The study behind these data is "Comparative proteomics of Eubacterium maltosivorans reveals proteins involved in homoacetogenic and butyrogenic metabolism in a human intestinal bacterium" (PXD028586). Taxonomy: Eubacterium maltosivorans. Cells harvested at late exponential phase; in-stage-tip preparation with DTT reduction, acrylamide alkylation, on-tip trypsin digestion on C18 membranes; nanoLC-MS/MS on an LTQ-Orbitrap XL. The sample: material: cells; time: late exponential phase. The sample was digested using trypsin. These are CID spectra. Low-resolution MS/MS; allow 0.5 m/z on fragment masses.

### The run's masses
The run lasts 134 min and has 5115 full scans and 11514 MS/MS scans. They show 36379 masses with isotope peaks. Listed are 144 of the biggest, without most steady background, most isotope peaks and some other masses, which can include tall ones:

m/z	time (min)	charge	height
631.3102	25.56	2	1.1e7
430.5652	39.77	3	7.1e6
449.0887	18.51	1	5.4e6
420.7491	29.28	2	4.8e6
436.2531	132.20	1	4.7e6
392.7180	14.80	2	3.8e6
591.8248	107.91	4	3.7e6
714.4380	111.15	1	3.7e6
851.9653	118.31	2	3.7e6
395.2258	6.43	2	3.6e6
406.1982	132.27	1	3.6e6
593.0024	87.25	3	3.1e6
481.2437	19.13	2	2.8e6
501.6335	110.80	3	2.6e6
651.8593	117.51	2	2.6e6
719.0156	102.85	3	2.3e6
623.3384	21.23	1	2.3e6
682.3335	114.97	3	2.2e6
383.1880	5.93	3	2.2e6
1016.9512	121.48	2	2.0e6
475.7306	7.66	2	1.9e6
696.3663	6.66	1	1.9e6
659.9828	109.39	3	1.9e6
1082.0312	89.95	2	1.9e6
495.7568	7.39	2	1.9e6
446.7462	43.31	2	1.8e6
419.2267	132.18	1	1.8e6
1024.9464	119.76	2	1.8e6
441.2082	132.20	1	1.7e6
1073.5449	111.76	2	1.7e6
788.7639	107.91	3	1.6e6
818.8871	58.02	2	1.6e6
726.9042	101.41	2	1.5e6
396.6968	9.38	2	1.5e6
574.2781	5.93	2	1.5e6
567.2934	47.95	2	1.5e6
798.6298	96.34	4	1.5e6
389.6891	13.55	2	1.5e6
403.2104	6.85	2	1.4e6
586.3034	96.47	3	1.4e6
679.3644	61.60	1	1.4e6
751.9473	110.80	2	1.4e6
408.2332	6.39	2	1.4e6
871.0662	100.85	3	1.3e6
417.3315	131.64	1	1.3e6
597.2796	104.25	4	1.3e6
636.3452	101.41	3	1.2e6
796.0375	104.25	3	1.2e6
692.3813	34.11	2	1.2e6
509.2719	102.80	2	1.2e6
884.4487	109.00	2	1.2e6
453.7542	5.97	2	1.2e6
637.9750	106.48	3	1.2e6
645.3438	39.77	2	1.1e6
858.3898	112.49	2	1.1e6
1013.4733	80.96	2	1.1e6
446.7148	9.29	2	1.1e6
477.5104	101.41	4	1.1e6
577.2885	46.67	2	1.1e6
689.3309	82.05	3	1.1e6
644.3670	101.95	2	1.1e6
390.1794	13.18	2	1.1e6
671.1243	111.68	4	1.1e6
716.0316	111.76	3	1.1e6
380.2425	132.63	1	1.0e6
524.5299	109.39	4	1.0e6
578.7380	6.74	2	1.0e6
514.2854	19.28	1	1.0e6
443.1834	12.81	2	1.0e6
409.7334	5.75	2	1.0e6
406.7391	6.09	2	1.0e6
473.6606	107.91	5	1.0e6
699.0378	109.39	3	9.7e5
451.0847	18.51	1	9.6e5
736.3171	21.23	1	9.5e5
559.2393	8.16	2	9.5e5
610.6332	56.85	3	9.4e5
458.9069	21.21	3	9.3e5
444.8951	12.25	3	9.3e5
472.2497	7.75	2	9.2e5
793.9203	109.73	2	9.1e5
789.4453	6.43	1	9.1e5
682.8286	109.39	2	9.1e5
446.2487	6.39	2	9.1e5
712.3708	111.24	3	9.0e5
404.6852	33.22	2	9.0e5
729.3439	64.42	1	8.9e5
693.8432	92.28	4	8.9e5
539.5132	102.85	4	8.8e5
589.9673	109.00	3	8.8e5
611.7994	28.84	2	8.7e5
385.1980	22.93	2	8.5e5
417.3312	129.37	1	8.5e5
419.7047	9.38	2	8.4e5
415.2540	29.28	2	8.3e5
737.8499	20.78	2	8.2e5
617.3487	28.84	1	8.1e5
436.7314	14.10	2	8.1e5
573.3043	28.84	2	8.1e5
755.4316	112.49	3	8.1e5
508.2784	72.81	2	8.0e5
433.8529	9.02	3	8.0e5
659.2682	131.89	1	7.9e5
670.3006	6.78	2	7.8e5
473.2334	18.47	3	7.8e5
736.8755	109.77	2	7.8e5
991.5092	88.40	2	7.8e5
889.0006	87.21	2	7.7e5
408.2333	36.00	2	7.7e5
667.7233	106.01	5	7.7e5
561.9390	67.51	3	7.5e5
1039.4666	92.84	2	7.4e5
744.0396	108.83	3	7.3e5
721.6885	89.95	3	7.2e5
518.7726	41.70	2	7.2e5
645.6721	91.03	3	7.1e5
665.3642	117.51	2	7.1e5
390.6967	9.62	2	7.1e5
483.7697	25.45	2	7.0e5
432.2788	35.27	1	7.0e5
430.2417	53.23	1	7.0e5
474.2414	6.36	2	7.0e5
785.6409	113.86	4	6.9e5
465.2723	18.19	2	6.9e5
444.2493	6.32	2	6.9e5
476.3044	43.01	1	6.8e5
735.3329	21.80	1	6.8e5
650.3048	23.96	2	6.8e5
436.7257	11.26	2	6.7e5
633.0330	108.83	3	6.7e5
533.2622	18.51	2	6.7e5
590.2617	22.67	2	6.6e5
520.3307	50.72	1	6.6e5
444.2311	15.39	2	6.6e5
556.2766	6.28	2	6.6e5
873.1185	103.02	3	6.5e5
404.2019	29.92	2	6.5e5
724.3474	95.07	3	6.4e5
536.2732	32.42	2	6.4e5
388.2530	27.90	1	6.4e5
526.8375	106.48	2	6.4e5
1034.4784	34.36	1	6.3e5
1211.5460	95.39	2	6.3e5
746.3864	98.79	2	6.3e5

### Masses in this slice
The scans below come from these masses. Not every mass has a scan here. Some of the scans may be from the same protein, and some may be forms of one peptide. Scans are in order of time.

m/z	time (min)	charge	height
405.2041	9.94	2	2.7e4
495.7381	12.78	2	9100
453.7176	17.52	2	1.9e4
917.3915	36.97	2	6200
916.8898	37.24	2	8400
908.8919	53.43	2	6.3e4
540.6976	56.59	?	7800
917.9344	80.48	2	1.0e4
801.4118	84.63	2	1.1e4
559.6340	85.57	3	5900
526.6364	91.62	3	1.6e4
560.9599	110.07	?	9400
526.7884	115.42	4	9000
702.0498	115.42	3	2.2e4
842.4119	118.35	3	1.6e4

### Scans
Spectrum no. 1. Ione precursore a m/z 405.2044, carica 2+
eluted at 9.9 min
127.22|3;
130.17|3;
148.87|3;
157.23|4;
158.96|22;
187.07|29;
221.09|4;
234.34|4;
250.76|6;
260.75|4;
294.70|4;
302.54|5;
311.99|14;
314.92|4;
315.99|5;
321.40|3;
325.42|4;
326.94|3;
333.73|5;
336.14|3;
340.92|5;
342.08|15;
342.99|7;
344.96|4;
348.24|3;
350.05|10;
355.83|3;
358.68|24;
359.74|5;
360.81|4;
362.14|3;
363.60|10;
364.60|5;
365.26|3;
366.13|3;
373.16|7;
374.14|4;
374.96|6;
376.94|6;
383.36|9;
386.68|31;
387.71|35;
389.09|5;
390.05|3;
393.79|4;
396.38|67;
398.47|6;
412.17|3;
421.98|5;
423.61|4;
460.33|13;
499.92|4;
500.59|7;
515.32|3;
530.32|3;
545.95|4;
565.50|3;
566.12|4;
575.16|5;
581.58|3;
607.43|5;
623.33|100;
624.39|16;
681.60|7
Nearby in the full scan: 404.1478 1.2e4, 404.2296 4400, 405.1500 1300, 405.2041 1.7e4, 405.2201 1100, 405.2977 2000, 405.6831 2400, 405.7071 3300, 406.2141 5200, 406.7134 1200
Hits:
1) SVYPESK, highly likely, 95%
Fragment assignments: 460.33 -> y4 | 623.33 -> y5 | 311.99 -> y5++ | 187.07 -> b2 | 350.05 -> b3 | 158.96 -> a2 | 396.38 -> precursor-H2O++ | 624.39 -> y5 13C

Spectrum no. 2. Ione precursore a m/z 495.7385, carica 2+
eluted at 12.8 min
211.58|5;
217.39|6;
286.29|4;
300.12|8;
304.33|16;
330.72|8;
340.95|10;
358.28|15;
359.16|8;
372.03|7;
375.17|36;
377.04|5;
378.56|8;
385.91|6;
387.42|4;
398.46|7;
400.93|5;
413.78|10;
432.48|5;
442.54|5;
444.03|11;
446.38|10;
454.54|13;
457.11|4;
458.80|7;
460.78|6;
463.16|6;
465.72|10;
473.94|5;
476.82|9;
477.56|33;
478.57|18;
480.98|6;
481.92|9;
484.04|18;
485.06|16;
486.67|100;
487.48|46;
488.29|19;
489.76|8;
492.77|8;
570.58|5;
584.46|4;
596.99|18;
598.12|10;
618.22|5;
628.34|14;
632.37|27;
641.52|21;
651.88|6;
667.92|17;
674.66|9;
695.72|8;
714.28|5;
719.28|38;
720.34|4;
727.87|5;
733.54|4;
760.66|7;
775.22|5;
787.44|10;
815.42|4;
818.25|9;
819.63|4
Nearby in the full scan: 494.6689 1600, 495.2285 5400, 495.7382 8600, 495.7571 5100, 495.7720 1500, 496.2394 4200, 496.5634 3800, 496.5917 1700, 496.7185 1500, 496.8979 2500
Hits:
1) GDVSGEELGK, almost certain, 98%
Fragment assignments: 446.38 -> y4 | 632.37 -> y6 | 719.28 -> y7 | 787.44 -> b8 | 486.67 -> precursor-H2O++ | 720.34 -> y7 13C

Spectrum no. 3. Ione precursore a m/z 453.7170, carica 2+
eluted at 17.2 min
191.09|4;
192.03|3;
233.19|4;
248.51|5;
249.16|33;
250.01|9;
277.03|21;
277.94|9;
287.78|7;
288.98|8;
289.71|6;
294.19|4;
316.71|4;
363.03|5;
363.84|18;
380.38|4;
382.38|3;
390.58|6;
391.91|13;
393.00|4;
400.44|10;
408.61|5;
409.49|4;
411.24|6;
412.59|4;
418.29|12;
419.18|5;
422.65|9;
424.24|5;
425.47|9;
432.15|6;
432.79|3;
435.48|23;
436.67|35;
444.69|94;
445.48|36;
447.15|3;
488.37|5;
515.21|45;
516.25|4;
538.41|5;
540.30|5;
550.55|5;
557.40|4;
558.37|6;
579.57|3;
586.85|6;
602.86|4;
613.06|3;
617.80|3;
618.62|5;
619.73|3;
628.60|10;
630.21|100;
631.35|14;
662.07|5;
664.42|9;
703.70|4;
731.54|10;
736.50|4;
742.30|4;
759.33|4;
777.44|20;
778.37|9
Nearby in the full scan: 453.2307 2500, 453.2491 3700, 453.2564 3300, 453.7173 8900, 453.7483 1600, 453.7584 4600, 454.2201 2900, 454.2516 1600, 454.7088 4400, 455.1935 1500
Hits:
1) YIDPRNE, highly likely, 85%
Fragment assignments: 418.29 -> y3 | 515.21 -> y4 | 630.21 -> y5 | 277.03 -> b2 | 391.91 -> b3 | 759.33 -> b6 | 742.30 -> b6-NH3 | 249.16 -> a2 | 444.69 -> precursor-H2O++ | 393.00 -> b3 13C | 419.18 -> y3 13C | 516.25 -> y4 13C | 631.35 -> y5 13C

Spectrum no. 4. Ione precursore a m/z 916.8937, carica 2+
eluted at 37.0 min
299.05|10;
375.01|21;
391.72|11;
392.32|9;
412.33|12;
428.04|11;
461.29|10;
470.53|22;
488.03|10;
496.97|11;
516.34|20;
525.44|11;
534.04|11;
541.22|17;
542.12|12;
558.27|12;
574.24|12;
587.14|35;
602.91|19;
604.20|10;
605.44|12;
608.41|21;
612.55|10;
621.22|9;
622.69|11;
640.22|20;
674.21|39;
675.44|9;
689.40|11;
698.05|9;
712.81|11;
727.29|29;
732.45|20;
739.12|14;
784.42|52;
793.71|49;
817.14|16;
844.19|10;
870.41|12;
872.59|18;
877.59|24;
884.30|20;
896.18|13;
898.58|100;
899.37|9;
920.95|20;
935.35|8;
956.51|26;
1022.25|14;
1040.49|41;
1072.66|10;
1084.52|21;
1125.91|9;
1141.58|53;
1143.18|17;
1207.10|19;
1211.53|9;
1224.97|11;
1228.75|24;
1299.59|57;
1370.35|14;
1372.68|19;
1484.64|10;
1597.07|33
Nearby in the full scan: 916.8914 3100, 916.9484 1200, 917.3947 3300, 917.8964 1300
Hits:
1) EAM(ox)DAASGQYGQFDGAAK, almost certain, 99%
Fragment assignments: 461.29 -> y5 | 608.41 -> y6 | 793.71 -> y8 | 956.51 -> y9 | 1084.52 -> y10 | 1141.58 -> y11 | 1228.75 -> y12 | 1299.59 -> y13 | 817.14 -> y16++ | 605.44 -> b6 | 877.59 -> b9 | 1040.49 -> b10 | 1372.68 -> b13 | 1211.53 -> y12-NH3 | 516.34 -> b5-H2O | 587.14 -> b6-H2O | 674.21 -> b7-H2O | 534.04 -> b5 or y10-H2O++

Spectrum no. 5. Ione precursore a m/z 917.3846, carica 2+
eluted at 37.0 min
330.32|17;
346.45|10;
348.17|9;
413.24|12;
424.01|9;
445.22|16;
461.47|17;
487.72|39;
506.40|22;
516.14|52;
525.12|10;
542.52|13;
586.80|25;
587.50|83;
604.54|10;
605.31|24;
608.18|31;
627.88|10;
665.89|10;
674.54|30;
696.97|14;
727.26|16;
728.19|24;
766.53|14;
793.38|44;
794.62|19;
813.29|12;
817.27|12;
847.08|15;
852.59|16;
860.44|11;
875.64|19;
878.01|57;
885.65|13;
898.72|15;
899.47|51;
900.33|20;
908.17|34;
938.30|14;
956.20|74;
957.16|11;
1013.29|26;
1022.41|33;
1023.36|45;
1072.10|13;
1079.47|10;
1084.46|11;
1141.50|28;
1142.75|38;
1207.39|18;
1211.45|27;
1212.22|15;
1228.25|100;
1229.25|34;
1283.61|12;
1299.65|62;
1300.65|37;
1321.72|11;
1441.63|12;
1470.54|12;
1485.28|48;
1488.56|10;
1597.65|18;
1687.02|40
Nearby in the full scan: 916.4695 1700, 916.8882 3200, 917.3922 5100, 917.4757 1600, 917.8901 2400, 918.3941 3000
Hits:
1) EAM(ox)DAASGQYGQFDGAAK with an M+1 precursor, highly likely, 90%
Fragment assignments: 608.18 -> y6 | 793.38 -> y8 | 956.20 -> y9 | 1084.46 -> y10 | 1141.50 -> y11 | 1228.25 -> y12 | 1299.65 -> y13 | 852.59 -> y17++ | 348.17 -> b3 | 605.31 -> b6 | 1211.45 -> y12-NH3 | 445.22 -> b4-H2O | 516.14 -> b5-H2O | 860.44 -> b9-NH3 | 1022.41 -> b10-H2O | 1023.36 -> b10-NH3 | 1079.47 -> b11-H2O | 1207.39 -> b12-H2O | 1470.54 -> b14-NH3 | 1597.65 -> b16-H2O | 908.17 -> precursor-H2O++ | 957.16 -> y9 13C | 1229.25 -> y12 13C | 1300.65 -> y13 13C

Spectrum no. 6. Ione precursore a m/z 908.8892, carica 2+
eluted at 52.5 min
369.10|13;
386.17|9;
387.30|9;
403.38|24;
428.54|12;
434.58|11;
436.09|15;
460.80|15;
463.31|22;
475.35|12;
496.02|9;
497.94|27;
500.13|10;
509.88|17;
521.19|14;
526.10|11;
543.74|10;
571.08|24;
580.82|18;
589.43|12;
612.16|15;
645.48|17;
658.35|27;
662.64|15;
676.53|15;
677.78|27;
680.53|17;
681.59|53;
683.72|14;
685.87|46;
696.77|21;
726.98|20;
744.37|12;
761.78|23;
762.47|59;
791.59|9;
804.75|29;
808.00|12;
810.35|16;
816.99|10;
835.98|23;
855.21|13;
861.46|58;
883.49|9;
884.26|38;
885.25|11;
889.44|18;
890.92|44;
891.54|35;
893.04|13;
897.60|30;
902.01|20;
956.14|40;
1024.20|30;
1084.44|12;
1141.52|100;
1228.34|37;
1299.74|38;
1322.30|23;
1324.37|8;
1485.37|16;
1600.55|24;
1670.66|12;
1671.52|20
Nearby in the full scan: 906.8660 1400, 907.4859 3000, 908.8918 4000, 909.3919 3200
Relative to scan 4, the neutral mass is about 16.01 Da lighter. The peaks in common include that scan's y9, y10, y11, y12 and y13. Shifted by that mass: scan 4's b9 to 861.46, b10 to 1024.20.
Hits:
1) EAMDAASGQYGQFDGAAK, almost certain, 99%
Fragment assignments: 956.14 -> y9 | 1084.44 -> y10 | 1141.52 -> y11 | 1228.34 -> y12 | 1299.74 -> y13 | 685.87 -> y14++ | 1485.37 -> y15 | 861.46 -> b9 | 1024.20 -> b10 | 1670.66 -> b17 | 500.13 -> b5-H2O | 571.08 -> b6-H2O | 658.35 -> b7-H2O

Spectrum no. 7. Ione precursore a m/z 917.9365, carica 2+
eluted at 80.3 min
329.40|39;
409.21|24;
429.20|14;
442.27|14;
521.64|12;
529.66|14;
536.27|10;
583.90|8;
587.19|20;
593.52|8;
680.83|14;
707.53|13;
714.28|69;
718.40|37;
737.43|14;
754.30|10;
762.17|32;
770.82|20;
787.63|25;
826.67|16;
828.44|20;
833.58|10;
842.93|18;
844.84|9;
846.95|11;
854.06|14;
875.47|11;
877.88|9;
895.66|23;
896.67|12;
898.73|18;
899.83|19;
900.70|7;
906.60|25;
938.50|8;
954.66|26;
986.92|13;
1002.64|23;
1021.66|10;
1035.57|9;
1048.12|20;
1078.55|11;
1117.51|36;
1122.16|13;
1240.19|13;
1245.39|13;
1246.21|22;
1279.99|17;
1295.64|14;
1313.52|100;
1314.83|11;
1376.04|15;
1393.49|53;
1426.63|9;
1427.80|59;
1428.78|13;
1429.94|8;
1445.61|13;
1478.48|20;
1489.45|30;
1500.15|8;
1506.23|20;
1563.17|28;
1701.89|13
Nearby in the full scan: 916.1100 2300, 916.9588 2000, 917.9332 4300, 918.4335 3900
Hits:
1) YMINPVDSQETDLGPR, almost certain, 99%
Fragment assignments: 329.40 -> y3 | 442.27 -> y4 | 787.63 -> y7 | 1002.64 -> y9 | 1117.51 -> y10 | 1313.52 -> y12 | 1427.80 -> y13 | 714.28 -> y13++ | 770.82 -> y14++ | 718.40 -> b6 | 833.58 -> b7 | 1393.49 -> b12 | 1295.64 -> y12-H2O | 762.17 -> y14-H2O++ | 1428.78 -> y13 13C

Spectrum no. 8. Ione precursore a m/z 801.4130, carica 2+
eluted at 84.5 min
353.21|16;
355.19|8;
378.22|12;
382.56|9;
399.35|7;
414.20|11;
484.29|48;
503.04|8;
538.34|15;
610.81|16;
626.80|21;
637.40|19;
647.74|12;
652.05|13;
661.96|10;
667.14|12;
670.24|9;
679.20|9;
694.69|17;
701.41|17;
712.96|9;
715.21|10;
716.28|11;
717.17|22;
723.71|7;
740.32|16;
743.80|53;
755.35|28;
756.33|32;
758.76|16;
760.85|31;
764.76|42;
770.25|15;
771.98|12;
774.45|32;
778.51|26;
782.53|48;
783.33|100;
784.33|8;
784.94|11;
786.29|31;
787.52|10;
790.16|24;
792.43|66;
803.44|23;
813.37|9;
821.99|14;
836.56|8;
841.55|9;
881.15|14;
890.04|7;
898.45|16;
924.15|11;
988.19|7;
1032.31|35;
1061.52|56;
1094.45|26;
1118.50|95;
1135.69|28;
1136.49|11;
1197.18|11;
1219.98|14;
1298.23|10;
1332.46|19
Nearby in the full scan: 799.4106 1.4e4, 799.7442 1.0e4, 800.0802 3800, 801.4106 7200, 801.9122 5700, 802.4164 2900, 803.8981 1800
Hits:
1) AVVLTGPGELEMTER, almost certain, 98%
Fragment assignments: 778.51 -> y6 | 1061.52 -> y9 | 1118.50 -> y10 | 716.28 -> y13++ | 484.29 -> b5 | 355.19 -> a4 | 792.43 -> precursor-H2O++

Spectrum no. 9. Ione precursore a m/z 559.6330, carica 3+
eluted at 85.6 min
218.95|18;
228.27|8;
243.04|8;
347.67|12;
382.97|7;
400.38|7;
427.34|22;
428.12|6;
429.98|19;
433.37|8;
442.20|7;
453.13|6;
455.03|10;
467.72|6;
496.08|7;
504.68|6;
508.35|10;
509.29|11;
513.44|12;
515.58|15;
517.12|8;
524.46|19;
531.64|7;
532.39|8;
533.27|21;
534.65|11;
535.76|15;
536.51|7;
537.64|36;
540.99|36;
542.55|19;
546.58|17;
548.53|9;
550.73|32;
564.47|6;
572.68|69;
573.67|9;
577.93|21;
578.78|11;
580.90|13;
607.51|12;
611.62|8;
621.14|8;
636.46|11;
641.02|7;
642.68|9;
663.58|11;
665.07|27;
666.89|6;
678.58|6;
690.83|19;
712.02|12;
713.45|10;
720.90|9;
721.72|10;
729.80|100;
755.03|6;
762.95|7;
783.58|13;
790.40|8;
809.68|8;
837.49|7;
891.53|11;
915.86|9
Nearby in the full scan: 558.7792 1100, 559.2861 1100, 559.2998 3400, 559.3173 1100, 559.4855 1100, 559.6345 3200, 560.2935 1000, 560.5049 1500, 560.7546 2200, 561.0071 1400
Hits:
1) AFENAGARPEIVVFR with an M+1 precursor, highly likely, 90%
2) AFEN(deam)AGARPEIVVFR, less likely, 5%
Fragment assignments under the best match: 508.35 -> y8++ | 572.68 -> y10++ | 665.07 -> y12++ | 729.80 -> y13++ | 218.95 -> b2 | 533.27 -> b5

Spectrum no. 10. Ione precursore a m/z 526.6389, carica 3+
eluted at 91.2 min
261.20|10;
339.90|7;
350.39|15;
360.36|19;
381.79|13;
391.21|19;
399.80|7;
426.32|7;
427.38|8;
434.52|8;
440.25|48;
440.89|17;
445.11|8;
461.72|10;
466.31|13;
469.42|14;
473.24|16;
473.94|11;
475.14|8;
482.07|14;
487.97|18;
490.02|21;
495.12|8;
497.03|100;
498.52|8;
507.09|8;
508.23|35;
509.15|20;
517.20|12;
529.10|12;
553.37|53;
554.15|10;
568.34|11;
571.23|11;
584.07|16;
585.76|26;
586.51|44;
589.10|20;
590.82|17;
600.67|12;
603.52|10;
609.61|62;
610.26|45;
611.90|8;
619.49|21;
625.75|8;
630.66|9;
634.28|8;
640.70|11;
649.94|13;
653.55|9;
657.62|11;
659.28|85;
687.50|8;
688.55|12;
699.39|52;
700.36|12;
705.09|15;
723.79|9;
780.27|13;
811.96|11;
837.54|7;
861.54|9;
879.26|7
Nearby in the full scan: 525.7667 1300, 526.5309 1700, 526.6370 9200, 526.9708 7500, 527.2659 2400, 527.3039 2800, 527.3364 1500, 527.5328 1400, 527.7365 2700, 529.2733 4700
Hits:
1) ERPQPGDVILLVGGK, almost certain, 99%
Fragment assignments: 261.20 -> y3 | 360.36 -> y4 | 473.24 -> y5 | 586.51 -> y6 | 699.39 -> y7 | 350.39 -> y7++ | 399.80 -> y8++ | 780.27 -> b7 | 879.26 -> b8 | 440.25 -> b8++ | 497.03 -> b9++ | 553.37 -> b10++ | 609.61 -> b11++ | 659.28 -> b12++ | 700.36 -> y7 13C

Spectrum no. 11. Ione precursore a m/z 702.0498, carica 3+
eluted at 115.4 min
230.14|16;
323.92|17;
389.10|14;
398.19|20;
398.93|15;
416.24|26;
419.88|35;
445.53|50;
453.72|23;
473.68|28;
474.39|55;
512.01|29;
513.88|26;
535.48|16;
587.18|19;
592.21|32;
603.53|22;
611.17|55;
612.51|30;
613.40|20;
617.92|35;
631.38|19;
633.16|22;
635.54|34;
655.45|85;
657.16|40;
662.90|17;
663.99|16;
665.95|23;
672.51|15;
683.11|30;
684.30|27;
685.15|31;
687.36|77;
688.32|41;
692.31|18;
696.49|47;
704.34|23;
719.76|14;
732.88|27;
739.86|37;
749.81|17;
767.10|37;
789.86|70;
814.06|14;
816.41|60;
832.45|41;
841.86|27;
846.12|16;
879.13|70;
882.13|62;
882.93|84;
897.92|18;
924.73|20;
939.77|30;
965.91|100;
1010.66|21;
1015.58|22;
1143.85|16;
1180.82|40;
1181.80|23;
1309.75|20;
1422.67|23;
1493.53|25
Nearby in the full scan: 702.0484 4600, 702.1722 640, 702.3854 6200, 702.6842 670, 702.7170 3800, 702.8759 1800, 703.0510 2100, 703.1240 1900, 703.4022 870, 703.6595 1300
Hits:
1) DLITERIPLEELAHGLER, almost certain, 99%
Fragment assignments: 474.39 -> y4 | 611.17 -> y5 | 924.73 -> y8 | 767.10 -> y13++ | 512.01 -> y13+++ | 882.13 -> y15++ | 1180.82 -> b10 | 1309.75 -> b11 | 655.45 -> b11++ | 816.41 -> b14++ | 965.91 -> b17++ | 696.49 -> precursor-H2O+++ | 1181.80 -> b10 13C

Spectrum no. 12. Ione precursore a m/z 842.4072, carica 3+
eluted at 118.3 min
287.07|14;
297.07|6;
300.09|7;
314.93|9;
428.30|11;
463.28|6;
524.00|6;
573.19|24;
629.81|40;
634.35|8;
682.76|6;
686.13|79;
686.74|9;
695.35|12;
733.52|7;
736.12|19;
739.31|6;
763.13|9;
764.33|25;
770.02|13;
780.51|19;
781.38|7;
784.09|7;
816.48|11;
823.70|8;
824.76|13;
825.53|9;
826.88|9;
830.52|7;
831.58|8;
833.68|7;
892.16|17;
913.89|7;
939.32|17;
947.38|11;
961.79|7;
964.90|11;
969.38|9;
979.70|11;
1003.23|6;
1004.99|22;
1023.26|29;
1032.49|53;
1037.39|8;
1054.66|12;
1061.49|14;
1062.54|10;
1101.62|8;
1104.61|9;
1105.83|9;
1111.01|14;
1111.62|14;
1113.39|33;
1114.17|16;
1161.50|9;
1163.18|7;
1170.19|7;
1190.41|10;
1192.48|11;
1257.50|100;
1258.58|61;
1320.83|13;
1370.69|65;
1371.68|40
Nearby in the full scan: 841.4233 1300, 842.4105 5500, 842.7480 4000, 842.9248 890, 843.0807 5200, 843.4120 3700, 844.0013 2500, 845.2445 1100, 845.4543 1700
Hits:
1) DALYGEDTDRPMTLMDLAVIGTK, almost certain, 98%
Fragment assignments: 816.48 -> y8 | 947.38 -> y9 | 695.35 -> y13++ | 939.32 -> y17++ | 1032.49 -> y19++ | 1113.39 -> y20++ | 1170.19 -> y21++ | 780.51 -> y21+++ | 300.09 -> b3 | 463.28 -> b4 | 764.33 -> b7 | 733.52 -> b13++ | 969.38 -> b17++ | 1004.99 -> b18++ | 1054.66 -> b19++ | 1111.01 -> b20++ | 1190.41 -> b22++ | 1104.61 -> y20-H2O++

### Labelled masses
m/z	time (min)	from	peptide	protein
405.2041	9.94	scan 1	SVYPESK	Phosphoribosylformylglycinamidine synthase (A0A4P9C7C1)
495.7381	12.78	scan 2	GDVSGEELGK	Phosphoribosylformylglycinamidine synthase (A0A4P9C7C1)
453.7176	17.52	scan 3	YIDPRNE	NIF system FeS cluster assembly NifU N-terminal domain-containing protein (A0A4P9CB76)
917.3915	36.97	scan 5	EAM(ox)DAASGQYGQFDGAAK with an M+1 precursor	NIF system FeS cluster assembly NifU N-terminal domain-containing protein (A0A4P9CB76)
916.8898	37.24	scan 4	EAM(ox)DAASGQYGQFDGAAK	NIF system FeS cluster assembly NifU N-terminal domain-containing protein (A0A4P9CB76)
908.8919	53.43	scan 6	EAMDAASGQYGQFDGAAK	NIF system FeS cluster assembly NifU N-terminal domain-containing protein (A0A4P9CB76)
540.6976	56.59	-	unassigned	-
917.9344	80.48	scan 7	YMINPVDSQETDLGPR	Phosphoribosylformylglycinamidine synthase (A0A4P9C7C1)
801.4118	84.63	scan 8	AVVLTGPGELEMTER	Alcohol dehydrogenase (A0A4P9C3S3)
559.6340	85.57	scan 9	AFENAGARPEIVVFR with an M+1 precursor	Phosphoribosylformylglycinamidine synthase (A0A4P9C7C1)
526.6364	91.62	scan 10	ERPQPGDVILLVGGK	Phosphoribosylformylglycinamidine synthase (A0A4P9C7C1)
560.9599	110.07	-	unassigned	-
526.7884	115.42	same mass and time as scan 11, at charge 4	DLITERIPLEELAHGLER	Alcohol dehydrogenase (A0A4P9C3S3)
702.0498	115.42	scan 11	DLITERIPLEELAHGLER	Alcohol dehydrogenase (A0A4P9C3S3)
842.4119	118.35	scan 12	DALYGEDTDRPMTLMDLAVIGTK	Phosphoribosylformylglycinamidine synthase (A0A4P9C7C1)

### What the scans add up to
- Scans 1, 2, 7, 9, 10 and 12: 6 peptides of Phosphoribosylformylglycinamidine synthase (CPZ25_008265, A0A4P9C7C1). These scans cover residues 122-131, 135-150, 259-281, 436-450, 942-948 and 993-1007 of its 1237 residues.
- Scans 3, 4, 5 and 6: 2 peptides of NIF system FeS cluster assembly NifU N-terminal domain-containing protein (CPZ25_016670, A0A4P9CB76). These scans cover residues 206-230 of its 230 residues.
- Scans 8 and 11: 2 peptides of Alcohol dehydrogenase (CPZ25_001450, A0A4P9C3S3). These scans cover residues 3-17 and 314-331 of its 345 residues.